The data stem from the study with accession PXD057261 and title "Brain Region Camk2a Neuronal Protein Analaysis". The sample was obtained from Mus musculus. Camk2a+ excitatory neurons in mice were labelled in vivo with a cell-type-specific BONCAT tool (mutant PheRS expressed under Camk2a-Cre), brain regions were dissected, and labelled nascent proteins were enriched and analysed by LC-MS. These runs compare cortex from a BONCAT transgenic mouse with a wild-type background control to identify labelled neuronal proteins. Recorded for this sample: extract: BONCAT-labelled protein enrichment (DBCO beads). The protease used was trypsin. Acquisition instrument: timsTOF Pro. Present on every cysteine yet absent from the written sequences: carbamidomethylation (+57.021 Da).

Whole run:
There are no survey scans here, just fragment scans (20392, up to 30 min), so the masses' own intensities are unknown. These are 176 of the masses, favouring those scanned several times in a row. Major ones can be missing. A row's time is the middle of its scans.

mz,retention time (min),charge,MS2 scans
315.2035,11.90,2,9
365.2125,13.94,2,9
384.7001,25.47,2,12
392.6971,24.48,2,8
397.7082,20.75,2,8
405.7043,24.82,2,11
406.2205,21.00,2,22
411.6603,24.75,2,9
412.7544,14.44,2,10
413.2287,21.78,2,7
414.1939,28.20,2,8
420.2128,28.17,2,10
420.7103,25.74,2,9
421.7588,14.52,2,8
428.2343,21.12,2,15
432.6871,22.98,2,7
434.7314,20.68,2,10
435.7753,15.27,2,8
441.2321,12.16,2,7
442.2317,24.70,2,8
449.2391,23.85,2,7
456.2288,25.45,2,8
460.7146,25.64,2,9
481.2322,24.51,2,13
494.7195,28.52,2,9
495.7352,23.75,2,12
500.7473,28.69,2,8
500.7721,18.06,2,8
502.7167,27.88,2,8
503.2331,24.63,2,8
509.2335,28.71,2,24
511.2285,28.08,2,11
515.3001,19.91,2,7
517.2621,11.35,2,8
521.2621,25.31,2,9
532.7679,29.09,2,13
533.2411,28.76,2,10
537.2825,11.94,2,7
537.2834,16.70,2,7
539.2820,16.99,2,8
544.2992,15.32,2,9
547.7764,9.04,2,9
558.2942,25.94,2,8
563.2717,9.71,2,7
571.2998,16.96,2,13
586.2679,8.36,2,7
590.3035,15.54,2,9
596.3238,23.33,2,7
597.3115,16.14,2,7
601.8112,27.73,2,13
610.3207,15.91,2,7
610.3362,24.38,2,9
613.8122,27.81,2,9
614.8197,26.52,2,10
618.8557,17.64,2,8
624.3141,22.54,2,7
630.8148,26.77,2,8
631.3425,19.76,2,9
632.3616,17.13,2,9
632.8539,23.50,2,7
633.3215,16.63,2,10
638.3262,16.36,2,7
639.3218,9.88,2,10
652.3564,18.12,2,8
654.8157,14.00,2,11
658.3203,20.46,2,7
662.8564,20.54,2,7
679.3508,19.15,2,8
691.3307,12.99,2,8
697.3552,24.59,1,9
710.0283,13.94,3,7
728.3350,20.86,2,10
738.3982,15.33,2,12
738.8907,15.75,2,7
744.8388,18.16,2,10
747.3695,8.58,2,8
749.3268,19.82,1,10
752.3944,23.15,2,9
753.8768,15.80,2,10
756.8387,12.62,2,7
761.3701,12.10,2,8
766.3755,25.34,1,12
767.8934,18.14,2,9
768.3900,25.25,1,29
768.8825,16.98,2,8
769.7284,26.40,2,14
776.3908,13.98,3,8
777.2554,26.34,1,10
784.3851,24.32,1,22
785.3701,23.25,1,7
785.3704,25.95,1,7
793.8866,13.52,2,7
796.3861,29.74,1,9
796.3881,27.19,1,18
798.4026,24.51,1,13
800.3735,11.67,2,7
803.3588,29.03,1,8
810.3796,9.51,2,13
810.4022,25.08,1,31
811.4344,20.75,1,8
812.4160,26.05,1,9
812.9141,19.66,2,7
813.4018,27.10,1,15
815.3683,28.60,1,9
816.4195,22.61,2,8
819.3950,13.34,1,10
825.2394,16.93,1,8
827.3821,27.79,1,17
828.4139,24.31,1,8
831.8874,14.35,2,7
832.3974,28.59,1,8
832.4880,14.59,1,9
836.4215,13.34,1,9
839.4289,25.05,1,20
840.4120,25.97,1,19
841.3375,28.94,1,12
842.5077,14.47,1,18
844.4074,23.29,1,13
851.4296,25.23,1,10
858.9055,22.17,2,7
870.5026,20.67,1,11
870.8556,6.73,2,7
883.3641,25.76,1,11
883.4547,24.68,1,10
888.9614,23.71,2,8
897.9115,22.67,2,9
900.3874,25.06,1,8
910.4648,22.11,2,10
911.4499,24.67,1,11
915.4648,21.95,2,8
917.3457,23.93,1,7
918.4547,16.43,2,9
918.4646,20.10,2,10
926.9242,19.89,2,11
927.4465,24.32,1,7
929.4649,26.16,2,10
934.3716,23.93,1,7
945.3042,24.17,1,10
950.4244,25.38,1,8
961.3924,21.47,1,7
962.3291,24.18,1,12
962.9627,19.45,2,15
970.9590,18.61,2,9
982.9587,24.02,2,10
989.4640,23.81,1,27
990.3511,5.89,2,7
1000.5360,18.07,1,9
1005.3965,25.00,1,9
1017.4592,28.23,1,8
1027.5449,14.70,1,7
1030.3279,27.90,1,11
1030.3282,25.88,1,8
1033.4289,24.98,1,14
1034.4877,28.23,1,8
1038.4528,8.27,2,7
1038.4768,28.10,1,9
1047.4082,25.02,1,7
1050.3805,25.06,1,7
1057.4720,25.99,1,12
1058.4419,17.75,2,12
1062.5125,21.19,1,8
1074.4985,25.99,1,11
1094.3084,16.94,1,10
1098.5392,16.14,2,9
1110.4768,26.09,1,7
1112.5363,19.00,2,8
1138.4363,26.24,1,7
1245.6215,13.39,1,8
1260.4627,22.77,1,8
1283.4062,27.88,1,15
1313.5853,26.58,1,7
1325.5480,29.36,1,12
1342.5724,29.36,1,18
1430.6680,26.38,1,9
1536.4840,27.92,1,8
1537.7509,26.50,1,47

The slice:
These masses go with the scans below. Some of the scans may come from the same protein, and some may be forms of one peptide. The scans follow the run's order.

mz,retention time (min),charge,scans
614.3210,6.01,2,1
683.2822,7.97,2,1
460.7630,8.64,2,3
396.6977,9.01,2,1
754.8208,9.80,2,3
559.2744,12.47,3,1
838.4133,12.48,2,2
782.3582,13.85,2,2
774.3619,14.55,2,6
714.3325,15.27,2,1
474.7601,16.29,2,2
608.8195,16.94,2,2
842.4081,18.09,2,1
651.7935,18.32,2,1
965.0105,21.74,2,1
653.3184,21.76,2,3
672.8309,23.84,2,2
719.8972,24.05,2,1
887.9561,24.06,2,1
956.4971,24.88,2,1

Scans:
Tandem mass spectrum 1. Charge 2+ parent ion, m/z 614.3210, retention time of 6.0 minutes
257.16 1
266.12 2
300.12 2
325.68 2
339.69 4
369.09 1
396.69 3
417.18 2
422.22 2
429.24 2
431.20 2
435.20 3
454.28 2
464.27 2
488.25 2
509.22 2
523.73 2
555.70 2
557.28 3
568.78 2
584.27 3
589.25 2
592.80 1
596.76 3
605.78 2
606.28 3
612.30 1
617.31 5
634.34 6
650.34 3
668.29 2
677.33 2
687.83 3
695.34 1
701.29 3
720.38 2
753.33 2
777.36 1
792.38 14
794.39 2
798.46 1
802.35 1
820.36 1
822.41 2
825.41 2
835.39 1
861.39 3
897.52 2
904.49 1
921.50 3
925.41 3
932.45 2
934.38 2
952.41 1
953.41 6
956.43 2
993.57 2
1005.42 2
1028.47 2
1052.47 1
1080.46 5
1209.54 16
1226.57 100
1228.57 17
Candidate: no confident match

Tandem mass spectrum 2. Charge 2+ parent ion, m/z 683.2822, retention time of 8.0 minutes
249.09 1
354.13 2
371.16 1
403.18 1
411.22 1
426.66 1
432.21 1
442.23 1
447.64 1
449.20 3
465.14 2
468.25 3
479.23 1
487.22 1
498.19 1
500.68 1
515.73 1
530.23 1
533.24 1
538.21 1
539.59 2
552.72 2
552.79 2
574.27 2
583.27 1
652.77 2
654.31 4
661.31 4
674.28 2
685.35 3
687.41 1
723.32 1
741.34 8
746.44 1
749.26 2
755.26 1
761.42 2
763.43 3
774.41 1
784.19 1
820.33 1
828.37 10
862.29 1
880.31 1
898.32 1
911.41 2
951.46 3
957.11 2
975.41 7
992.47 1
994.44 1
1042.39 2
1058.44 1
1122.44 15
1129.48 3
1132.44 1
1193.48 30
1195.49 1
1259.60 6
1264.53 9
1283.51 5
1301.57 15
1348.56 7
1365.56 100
Candidate: TAAM[Oxidation]M[Oxidation]SSADSFSK, 99%
Protein: Syntaxin-binding protein 5 (Stxbp5, Q8K400)
Fragment annotation:
ion	m/z
y(4)	468.25
b(5)	538.21
y(10)-18^2	552.72
y(5)	583.27
y(6)	654.31
prec-18^2	674.28
y(7)-18	723.32
y(7)	741.34
y(8)	828.37
b(9)-18	880.31
b(9)	898.32
y(9)-64	911.41
y(9)	975.41
y(10)-64	1058.44
y(10)	1122.44
y(11)-64	1129.48
b(11)	1132.44
y(11)	1193.48
y(12)	1264.53

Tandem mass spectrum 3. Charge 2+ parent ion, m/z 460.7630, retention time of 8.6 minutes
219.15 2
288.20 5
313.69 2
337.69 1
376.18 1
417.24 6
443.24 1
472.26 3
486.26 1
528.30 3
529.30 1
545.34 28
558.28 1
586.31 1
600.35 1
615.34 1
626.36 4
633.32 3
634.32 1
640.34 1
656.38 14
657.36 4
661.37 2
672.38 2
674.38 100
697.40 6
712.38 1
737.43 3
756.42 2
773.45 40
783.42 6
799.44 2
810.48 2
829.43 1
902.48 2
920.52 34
Candidate: FVEKEIR, 99%
Protein: V-type proton ATPase 116 kDa subunit a 1 (Atp6v0a1, Q9Z1G4)
Fragment annotation:
ion	m/z
a(2)	219.15
y(2)	288.20
y(5)^2	337.69
b(3)	376.18
y(3)	417.24
internal-VEKE	486.26
y(4)	545.34
b(5)	633.32
y(5)-18	656.38
y(5)-17	657.36
y(5)	674.38
y(6)-17	756.42
y(6)	773.45
prec	920.52

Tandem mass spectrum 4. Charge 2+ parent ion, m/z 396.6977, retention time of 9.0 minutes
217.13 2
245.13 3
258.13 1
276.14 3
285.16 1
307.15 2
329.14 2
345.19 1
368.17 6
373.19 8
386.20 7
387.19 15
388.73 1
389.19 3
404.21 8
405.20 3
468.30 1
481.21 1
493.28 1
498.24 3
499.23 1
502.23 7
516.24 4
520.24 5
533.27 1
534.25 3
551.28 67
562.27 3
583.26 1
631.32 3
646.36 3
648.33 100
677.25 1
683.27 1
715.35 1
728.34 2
Candidate: GSPFQEK, 80%
Protein: Cannabinoid receptor 1 (Cnr1, P47746), if the peptide is right
Fragment annotation:
ion	m/z
internal-PF-28	217.13
internal-PF	245.13
y(4)^2	276.14
internal-PFQ	373.19
y(3)-18	386.20
y(3)-17	387.19
y(3)	404.21
b(5)-18	499.23
internal-PFQE	502.23
y(4)-18	533.27
y(4)-17	534.25
y(4)	551.28
y(5)	648.33

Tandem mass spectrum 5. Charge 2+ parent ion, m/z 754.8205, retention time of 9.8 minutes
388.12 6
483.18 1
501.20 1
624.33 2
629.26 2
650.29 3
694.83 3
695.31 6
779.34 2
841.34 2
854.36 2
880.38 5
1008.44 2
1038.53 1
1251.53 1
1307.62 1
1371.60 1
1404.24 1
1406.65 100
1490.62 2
Candidate: [Gln->pyro-Glu]-QEM[Oxidation]LQTEGSQCAK, 90%
Protein: V-type proton ATPase subunit H (Atp6v1h, Q8BVE3)
Fragment annotation:
ion	m/z
b(3)	388.12
b(4)	501.20
b(5)	629.26
y(6)	650.29
y(7)	779.34
b(7)-18	841.34
y(8)	880.38
y(9)	1008.44
y(11)-17	1251.53

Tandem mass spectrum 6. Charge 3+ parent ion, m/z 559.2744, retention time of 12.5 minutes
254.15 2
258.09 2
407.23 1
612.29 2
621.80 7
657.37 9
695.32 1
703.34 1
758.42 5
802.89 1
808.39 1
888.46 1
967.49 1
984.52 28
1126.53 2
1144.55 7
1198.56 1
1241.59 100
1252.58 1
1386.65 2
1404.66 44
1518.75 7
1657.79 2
Candidate: ASLYPCPETPQERK, 99%
Protein: V-type proton ATPase 116 kDa subunit a 1 (Atp6v0a1, Q9Z1G4)
Fragment annotation:
ion	m/z
b(3)-18	254.15
y(10)-18^2	612.29
y(5)	657.37
y(6)	758.42
y(13)^2	802.89
y(8)-17	967.49
y(8)	984.52
y(9)-18	1126.53
y(9)	1144.55
y(10)	1241.59
y(11)-18	1386.65
y(11)	1404.66

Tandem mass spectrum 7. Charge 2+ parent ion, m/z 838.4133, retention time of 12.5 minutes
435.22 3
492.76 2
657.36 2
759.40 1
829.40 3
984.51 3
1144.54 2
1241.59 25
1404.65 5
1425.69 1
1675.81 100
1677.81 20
The same neutral mass as scan 6, in a different charge state and at about the same time. The peaks in common include that scan's y(5), y(8), y(9), y(10) and y(11).
Candidate: ASLYPCPETPQERK, 90%
Protein: V-type proton ATPase 116 kDa subunit a 1 (Atp6v0a1, Q9Z1G4)
Fragment annotation:
ion	m/z
b(4)	435.22
y(8)^2	492.76
y(5)	657.36
prec-18^2	829.40
y(8)	984.51
y(9)	1144.54
y(10)	1241.59
y(11)	1404.65
prec	1675.81

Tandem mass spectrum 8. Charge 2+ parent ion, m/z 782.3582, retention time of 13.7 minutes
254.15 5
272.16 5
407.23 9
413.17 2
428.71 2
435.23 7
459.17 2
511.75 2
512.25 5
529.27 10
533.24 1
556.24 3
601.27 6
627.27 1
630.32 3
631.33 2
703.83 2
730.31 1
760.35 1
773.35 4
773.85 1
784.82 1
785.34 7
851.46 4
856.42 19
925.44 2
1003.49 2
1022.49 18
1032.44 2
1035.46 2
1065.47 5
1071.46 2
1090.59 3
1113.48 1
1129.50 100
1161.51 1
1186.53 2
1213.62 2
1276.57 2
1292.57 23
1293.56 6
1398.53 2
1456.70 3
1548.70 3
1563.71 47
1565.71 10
Candidate: ASLYP[Oxidation]CPETPQER, 40%
Protein: V-type proton ATPase 116 kDa subunit a 1 (Atp6v0a1, Q9Z1G4), if the peptide is right
Fragment annotation:
ion	m/z
b(3)-18	254.15
b(3)	272.16
a(4)	407.23
y(7)^2	428.71
b(4)	435.23
y(4)-17	512.25
y(4)	529.27
y(9)-18^2	556.24
y(5)	630.32
prec-18^2	773.35
prec-17^2	773.85
y(7)	856.42
b(9)	1035.46
y(9)	1129.50
prec	1563.71

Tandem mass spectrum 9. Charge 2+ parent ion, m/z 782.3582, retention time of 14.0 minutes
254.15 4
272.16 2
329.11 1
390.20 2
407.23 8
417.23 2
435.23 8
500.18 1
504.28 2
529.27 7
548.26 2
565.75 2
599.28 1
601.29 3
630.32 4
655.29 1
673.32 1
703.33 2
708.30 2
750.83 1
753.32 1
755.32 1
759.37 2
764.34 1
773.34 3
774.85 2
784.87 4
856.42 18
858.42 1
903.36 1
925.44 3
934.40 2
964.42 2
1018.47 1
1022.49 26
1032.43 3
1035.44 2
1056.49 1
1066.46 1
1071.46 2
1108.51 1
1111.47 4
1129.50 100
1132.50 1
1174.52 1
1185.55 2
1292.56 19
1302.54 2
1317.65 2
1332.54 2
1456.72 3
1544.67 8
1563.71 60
Against scan 7, this peptide measures about 112.11 Da lighter. Shared peaks include scan 7's b(4). Moved by the same mass: scan 7's y(10) to 1129.50 (y(9) here), y(11) to 1292.56 (y(10) here).
Candidate: ASLYP[Oxidation]CPETPQER, 90%
Protein: V-type proton ATPase 116 kDa subunit a 1 (Atp6v0a1, Q9Z1G4)
Fragment annotation:
ion	m/z
b(3)-18	254.15
b(3)	272.16
internal-LYP[Oxidation]	390.20
a(4)	407.23
b(4)	435.23
internal-P[Oxidation]CPE	500.18
y(4)	529.27
y(5)	630.32
y(11)^2	703.33
b(6)	708.30
y(7)	856.42
b(8)	934.40
b(9)	1035.44
y(9)	1129.50
b(10)	1132.50
y(10)	1292.56
prec	1563.71

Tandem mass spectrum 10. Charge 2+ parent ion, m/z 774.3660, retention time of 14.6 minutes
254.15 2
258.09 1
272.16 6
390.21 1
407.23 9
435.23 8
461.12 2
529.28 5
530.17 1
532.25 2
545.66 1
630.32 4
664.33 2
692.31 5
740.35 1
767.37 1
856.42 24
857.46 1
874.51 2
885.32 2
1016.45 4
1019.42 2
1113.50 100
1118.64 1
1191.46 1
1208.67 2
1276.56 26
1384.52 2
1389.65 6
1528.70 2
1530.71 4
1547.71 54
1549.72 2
Against scan 9, the neutral mass is about 15.98 Da lighter. The peaks in common include that scan's b(3), b(4), y(4), y(5) and y(7). Moved by the same mass: that scan's b(6) to 692.31, y(9) to 1113.50, y(10) to 1276.56.
Candidate: ASLYPCPETPQER, 99%
Protein: V-type proton ATPase 116 kDa subunit a 1 (Atp6v0a1, Q9Z1G4)
Fragment annotation:
ion	m/z
b(3)-18	254.15
internal-PC	258.09
b(3)	272.16
a(4)	407.23
b(4)	435.23
y(4)	529.28
y(5)	630.32
b(6)	692.31
y(7)	856.42
y(8)	1016.45
y(9)	1113.50
y(10)	1276.56
y(11)	1389.65
prec	1547.71

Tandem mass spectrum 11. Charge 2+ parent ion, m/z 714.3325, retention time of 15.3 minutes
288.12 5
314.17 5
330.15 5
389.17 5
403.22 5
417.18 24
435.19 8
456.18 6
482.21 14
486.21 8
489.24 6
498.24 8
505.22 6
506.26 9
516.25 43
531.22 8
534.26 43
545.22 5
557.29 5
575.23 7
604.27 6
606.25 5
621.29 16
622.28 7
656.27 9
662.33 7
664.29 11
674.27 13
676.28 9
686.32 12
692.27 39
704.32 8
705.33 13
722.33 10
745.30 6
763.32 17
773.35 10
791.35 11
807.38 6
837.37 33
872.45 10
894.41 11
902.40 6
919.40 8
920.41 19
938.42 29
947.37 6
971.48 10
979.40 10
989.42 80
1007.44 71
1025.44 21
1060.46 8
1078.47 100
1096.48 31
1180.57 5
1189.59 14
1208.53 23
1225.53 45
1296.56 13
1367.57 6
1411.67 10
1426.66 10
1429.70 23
Candidate: VTM[Oxidation]SVSTDTSAEAL, 99%
Protein: Cannabinoid receptor 1 (Cnr1, P47746)
Fragment annotation:
ion	m/z
internal-SAE	288.12
y(3)-18	314.17
b(3)-18	330.15
internal-TSAE	389.17
y(4)	403.22
b(4)-18	417.18
b(4)	435.19
a(5)	506.26
b(5)-18	516.25
b(5)	534.26
b(6)-64	557.29
b(6)	621.29
b(7)-18	704.32
prec-18^2	705.33
b(7)	722.33
y(8)	807.38
b(8)	837.37
y(9)	894.41
b(9)-18	920.41
b(9)	938.42
b(10)-18	1007.44
b(10)	1025.44
b(11)-18	1078.47
b(11)	1096.48
b(12)	1225.53
b(13)	1296.56

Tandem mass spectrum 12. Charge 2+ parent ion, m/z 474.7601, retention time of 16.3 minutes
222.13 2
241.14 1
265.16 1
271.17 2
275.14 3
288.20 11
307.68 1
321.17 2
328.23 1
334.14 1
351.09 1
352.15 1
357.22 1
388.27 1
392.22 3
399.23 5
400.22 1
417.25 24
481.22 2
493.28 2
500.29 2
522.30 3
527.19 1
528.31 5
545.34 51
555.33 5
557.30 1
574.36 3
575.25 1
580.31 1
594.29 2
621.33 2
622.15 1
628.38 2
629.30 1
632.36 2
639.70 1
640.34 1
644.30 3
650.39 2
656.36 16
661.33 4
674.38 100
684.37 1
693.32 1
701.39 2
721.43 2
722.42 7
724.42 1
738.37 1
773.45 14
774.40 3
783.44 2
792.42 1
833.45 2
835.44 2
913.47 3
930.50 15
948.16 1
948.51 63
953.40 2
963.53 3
Compared with scan 3, this peptide measures about 27.99 Da heavier. Shared peaks include that scan's y(2), y(3), y(4), y(5) and y(6). Shifted by that mass: scan 3's b(5) to 661.33.
Candidate: [Formyl]-FVEKEIR, 90%
Protein: V-type proton ATPase 116 kDa subunit a 1 (Atp6v0a1, Q9Z1G4)
Fragment annotation:
ion	m/z
y(2)-17	271.17
b(2)	275.14
y(2)	288.20
internal-VEK	357.22
y(3)-18	399.23
y(3)-17	400.22
y(3)	417.25
y(4)-17	528.31
y(4)	545.34
b(5)-17	644.30
b(5)	661.33
y(5)	674.38
y(6)	773.45
b(6)	774.40
prec	948.51

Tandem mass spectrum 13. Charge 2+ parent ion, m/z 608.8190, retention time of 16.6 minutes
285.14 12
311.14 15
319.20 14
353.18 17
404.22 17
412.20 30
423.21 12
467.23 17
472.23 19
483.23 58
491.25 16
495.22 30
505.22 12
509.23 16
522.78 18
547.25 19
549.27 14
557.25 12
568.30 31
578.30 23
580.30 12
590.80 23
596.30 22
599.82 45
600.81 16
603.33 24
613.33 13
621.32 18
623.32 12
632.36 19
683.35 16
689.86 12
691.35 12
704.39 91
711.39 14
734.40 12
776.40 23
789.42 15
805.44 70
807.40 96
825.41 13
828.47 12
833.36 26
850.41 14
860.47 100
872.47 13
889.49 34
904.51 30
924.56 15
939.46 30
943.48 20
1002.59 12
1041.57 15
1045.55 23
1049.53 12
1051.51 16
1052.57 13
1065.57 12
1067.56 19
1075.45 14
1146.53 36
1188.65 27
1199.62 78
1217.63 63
Candidate: [Formyl]-HFVALSTNTAK, 85%
Protein: Glucose-6-phosphate isomerase (Gpi, P06745)
Fragment annotation:
ion	m/z
a(2)	285.14
y(3)	319.20
b(3)	412.20
b(4)	483.23
b(9)-18^2	491.25
b(5)-18	578.30
prec-18^2	599.82
y(6)	621.32
b(6)	683.35
y(7)	734.40
y(8)	805.44
y(9)	904.51

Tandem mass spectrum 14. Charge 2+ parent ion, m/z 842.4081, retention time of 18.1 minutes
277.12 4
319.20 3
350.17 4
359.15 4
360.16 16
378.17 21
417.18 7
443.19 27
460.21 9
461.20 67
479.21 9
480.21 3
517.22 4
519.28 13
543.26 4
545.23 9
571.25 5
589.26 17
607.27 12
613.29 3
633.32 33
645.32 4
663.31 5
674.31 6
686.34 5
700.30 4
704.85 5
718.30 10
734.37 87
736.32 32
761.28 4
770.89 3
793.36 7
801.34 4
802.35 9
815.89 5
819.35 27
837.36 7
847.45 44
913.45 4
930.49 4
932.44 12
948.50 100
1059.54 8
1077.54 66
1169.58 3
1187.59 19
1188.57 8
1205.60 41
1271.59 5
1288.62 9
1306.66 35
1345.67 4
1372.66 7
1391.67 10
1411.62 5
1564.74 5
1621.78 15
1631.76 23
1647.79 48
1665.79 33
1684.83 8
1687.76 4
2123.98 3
Candidate: [Formyl]-TFTTQETITNAETAK, 90%
Protein: Glucose-6-phosphate isomerase (Gpi, P06745)
Fragment annotation:
ion	m/z
b(2)	277.12
y(3)	319.20
a(3)	350.17
internal-TQE	359.15
b(3)-18	360.16
b(3)	378.17
b(4)-18	461.20
b(4)	479.21
y(5)	519.28
b(5)-18	589.26
b(5)	607.27
y(6)	633.32
y(12)-17^2	645.32
b(6)-18	718.30
y(7)	734.37
b(6)	736.32
b(7)-18	819.35
b(7)	837.36
y(8)	847.45
y(9)-18	930.49
b(8)-18	932.44
y(9)	948.50
y(10)-18	1059.54
y(10)	1077.54
y(11)-18	1187.59
y(11)-17	1188.57
y(11)	1205.60
y(12)	1306.66

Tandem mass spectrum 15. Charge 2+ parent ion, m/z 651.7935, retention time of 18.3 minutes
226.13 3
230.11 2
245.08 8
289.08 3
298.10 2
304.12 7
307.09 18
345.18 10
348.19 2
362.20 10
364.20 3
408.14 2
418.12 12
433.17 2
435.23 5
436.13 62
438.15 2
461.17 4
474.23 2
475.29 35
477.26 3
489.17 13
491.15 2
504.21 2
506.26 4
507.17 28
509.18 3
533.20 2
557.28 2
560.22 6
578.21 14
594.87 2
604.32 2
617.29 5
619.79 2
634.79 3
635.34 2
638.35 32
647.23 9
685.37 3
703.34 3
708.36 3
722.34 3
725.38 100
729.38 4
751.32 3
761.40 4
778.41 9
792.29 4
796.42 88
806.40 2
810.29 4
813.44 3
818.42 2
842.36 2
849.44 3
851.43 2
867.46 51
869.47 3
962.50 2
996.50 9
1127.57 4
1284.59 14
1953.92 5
Candidate: [Formyl]-YDEAASYIQSK, 90%
Protein: Guanine nucleotide-binding protein G(i) subunit alpha-2 (Gnai2, P08752)
Fragment annotation:
ion	m/z
internal-AAS	230.11
internal-DE	245.08
b(2)-18	289.08
b(2)	307.09
y(3)	362.20
a(3)	408.14
b(3)-18	418.12
b(3)	436.13
y(4)	475.29
b(4)	507.17
b(5)	578.21
y(5)	638.35
b(6)-18	647.23
y(6)	725.38
y(7)-18	778.41
y(7)	796.42
b(7)-18	810.29
y(8)-18	849.44
y(8)	867.46
y(9)	996.50

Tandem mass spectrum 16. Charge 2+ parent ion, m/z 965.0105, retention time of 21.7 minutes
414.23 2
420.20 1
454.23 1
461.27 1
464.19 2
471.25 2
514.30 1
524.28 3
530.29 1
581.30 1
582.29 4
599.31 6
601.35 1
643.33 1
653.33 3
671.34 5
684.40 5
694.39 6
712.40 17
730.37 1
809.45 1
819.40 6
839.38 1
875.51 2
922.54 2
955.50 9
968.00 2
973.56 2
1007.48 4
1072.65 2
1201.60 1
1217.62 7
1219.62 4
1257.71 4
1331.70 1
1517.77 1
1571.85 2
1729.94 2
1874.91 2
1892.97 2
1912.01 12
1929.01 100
Candidate: QATLGAGLPISTPCTTVNK, 99%
Protein: Acetyl-CoA acetyltransferase, mitochondrial (Acat1, Q8QZT1)
Fragment annotation:
ion	m/z
b(4)	414.23
b(5)-17	454.23
y(4)	461.27
b(5)	471.25
b(6)-18	524.28
b(7)-18	581.30
b(7)-17	582.29
b(7)	599.31
a(8)	684.40
b(8)-18	694.39
b(8)	712.40
b(9)	809.45
y(7)	819.40
b(10)	922.54
y(9)	1007.48
y(11)	1217.62
y(17)	1729.94
prec	1929.01

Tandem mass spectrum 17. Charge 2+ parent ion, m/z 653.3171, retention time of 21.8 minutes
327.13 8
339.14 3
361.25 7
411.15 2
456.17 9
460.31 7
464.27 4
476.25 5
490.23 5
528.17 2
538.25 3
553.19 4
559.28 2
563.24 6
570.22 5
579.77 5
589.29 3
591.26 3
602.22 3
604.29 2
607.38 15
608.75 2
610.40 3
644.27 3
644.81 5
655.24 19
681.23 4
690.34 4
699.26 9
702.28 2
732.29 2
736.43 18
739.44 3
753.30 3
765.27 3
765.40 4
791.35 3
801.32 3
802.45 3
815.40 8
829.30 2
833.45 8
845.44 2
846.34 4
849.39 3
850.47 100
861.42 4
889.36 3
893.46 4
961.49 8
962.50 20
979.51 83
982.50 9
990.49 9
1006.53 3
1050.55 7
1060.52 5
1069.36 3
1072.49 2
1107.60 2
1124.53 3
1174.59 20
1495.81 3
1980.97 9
Candidate: none found

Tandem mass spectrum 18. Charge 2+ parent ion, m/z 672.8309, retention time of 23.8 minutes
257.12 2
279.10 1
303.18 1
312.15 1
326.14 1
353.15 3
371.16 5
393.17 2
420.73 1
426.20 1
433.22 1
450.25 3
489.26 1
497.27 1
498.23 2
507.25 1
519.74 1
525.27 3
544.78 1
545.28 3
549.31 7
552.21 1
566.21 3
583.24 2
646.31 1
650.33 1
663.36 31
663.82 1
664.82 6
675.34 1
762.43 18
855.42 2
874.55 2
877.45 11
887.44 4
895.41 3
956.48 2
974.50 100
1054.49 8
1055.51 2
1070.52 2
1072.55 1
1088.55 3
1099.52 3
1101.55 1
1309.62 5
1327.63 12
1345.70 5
Candidate: [Formyl]-DLNPDVNVFQR, 80%
Protein: V-type proton ATPase 116 kDa subunit a 1 (Atp6v0a1, Q9Z1G4), if the peptide is right
Fragment annotation:
ion	m/z
b(2)	257.12
y(2)	303.18
internal-PDV	312.15
b(3)-18	353.15
b(3)	371.16
internal-NPDV	426.20
y(3)-17	433.22
y(3)	450.25
internal-PDVNV	525.27
y(9)^2	544.78
y(4)	549.31
b(5)-17	566.21
b(5)	583.24
y(5)	663.36
prec-18^2	663.82
y(6)	762.43
y(7)	877.45
b(8)	895.41
y(8)-18	956.48
y(8)	974.50
y(9)-18	1070.52
y(9)	1088.55

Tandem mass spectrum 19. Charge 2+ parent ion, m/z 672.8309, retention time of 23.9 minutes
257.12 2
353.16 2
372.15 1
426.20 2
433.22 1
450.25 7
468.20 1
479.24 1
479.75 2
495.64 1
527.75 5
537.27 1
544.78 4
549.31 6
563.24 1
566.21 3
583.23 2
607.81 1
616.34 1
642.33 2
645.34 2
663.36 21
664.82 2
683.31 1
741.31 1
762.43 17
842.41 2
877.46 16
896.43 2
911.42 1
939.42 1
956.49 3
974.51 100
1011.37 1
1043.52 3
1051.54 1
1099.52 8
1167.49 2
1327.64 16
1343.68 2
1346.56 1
Candidate: [Formyl]-DLNPDVNVFQR, 85%
Protein: V-type proton ATPase 116 kDa subunit a 1 (Atp6v0a1, Q9Z1G4)
Fragment annotation:
ion	m/z
b(2)	257.12
internal-NPDV	426.20
y(3)-17	433.22
y(3)	450.25
b(4)	468.20
y(8)-17^2	479.24
y(9)^2	544.78
y(4)	549.31
b(5)-17	566.21
b(5)	583.23
y(5)	663.36
y(6)	762.43
y(7)	877.46
y(8)-18	956.49
y(8)	974.51

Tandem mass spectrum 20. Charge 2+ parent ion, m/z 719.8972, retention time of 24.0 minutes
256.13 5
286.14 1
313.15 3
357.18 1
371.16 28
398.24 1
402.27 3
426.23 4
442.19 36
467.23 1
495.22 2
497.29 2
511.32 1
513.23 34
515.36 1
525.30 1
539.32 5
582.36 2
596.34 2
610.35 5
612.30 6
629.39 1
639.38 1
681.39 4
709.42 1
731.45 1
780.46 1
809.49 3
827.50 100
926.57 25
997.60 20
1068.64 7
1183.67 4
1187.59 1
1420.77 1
Candidate: [Formyl]-GAVDAAVPTNIIAAK, 90%
Protein: V-type proton ATPase subunit H (Atp6v1h, Q8BVE3)
Fragment annotation:
ion	m/z
b(3)	256.13
internal-AVD	286.14
internal-PTN	313.15
internal-AVDA	357.18
b(4)	371.16
y(4)	402.27
internal-PTNI	426.23
b(5)	442.19
b(6)-18	495.22
b(6)	513.23
y(5)	515.36
internal-PTNII	539.32
internal-PTNIIA	610.35
b(7)	612.30
y(6)	629.39
y(8)-18	809.49
y(8)	827.50
y(9)	926.57
y(10)	997.60
y(11)	1068.64
y(12)	1183.67

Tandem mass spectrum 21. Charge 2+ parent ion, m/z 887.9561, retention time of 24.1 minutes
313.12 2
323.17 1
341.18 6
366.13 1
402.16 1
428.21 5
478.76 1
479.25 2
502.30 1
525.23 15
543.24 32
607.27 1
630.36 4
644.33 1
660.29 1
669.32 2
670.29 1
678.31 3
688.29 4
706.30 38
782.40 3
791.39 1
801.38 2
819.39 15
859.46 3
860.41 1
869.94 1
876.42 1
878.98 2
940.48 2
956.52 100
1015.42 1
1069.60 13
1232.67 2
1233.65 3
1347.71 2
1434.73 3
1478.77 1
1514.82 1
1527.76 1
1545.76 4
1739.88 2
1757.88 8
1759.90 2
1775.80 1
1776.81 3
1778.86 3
Candidate: [Formyl]-IAQSDYIPTQQDVLR, 85%
Protein: Guanine nucleotide-binding protein G(i) subunit alpha-2 (Gnai2, P08752)
Fragment annotation:
ion	m/z
b(3)-18	323.17
b(3)	341.18
internal-AQSD	402.16
b(4)	428.21
y(8)^2	478.76
y(4)	502.30
b(5)-18	525.23
b(5)	543.24
y(5)	630.36
internal-PTQQDV	669.32
a(6)	678.31
b(6)-18	688.29
b(6)	706.30
a(7)	791.39
b(7)-18	801.38
b(7)	819.39
y(7)	859.46
y(8)	956.52
y(9)	1069.60
y(10)	1232.67
y(11)	1347.71
y(12)	1434.73
y(13)-17	1545.76

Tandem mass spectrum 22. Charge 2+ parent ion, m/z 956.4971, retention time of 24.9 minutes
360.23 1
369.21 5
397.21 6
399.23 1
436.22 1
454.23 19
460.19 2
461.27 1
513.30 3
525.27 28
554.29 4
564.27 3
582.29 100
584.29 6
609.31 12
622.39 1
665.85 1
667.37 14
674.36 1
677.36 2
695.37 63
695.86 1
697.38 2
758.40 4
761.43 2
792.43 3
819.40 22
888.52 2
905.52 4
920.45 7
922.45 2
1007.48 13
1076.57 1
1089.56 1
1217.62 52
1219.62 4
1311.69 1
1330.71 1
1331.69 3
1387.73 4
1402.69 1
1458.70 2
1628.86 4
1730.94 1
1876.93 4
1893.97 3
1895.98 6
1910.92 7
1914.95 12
Compared with scan 16, this peptide measures about 17.03 Da lighter. Shared peaks include scan 16's y(4), y(7), y(9) and y(11). Shifted by that mass: that scan's b(4) to 397.21, b(5) to 454.23, b(7) to 582.29, b(8) to 695.37, b(9) to 792.43.
Candidate: [Gln->pyro-Glu]-QATLGAGLPISTPCTTVNK, 99%
Protein: Acetyl-CoA acetyltransferase, mitochondrial (Acat1, Q8QZT1)
Fragment annotation:
ion	m/z
y(3)	360.23
a(4)	369.21
b(4)	397.21
b(5)-18	436.22
b(5)	454.23
internal-TPCT	460.19
y(4)	461.27
b(6)	525.27
a(7)	554.29
b(7)-18	564.27
b(7)	582.29
y(11)^2	609.31
y(12)^2	665.85
a(8)	667.37
b(8)-18	677.36
b(8)	695.37
y(15)^2	758.40
b(9)	792.43
y(7)	819.40
b(10)	905.52
y(8)	920.45
y(9)	1007.48
b(12)-17	1076.57
y(11)	1217.62
y(12)	1330.71
y(13)	1387.73
y(16)	1628.86

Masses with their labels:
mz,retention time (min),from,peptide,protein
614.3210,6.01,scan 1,no label,-
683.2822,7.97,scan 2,TAAM[Oxidation]M[Oxidation]SSADSFSK,Stxbp5
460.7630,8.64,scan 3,FVEKEIR,Atp6v0a1
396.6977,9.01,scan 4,GSPFQEK (uncertain),"Cnr1, if the peptide is right"
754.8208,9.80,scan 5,[Gln->pyro-Glu]-QEM[Oxidation]LQTEGSQCAK,Atp6v1h
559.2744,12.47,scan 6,ASLYPCPETPQERK,Atp6v0a1
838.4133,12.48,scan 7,ASLYPCPETPQERK,Atp6v0a1
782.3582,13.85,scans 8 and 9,ASLYP[Oxidation]CPETPQER,Atp6v0a1
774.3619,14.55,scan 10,ASLYPCPETPQER,Atp6v0a1
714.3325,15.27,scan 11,VTM[Oxidation]SVSTDTSAEAL,Cnr1
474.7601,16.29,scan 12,[Formyl]-FVEKEIR,Atp6v0a1
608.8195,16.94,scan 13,[Formyl]-HFVALSTNTAK,Gpi
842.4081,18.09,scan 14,[Formyl]-TFTTQETITNAETAK,Gpi
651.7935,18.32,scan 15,[Formyl]-YDEAASYIQSK,Gnai2
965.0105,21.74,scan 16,QATLGAGLPISTPCTTVNK,Acat1
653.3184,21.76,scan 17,no label,-
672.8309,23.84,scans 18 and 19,[Formyl]-DLNPDVNVFQR,Atp6v0a1
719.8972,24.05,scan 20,[Formyl]-GAVDAAVPTNIIAAK,Atp6v1h
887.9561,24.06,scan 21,[Formyl]-IAQSDYIPTQQDVLR,Gnai2
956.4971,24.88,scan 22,[Gln->pyro-Glu]-QATLGAGLPISTPCTTVNK,Acat1

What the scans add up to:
- Scans 3, 6, 7, 9, 10, 12 and 19: 4 peptides of V-type proton ATPase 116 kDa subunit a 1 (Atp6v0a1, Q9Z1G4). These scans cover residues 39-49, 67-73 and 249-262 of its 839 residues. Scans 8 and 18 may belong here too.
- Scans 5 and 20: 2 peptides of V-type proton ATPase subunit H (Atp6v1h, Q8BVE3). These scans cover residues 8-22 and 63-75 of its 483 residues.
- Scans 13 and 14: 2 peptides of Glucose-6-phosphate isomerase (Gpi, P06745). These scans cover residues 212-226 and 242-252 of its 558 residues.
- Scans 15 and 21: 2 peptides of Guanine nucleotide-binding protein G(i) subunit alpha-2 (Gnai2, P08752). These scans cover residues 163-177 and 297-307 of its 355 residues.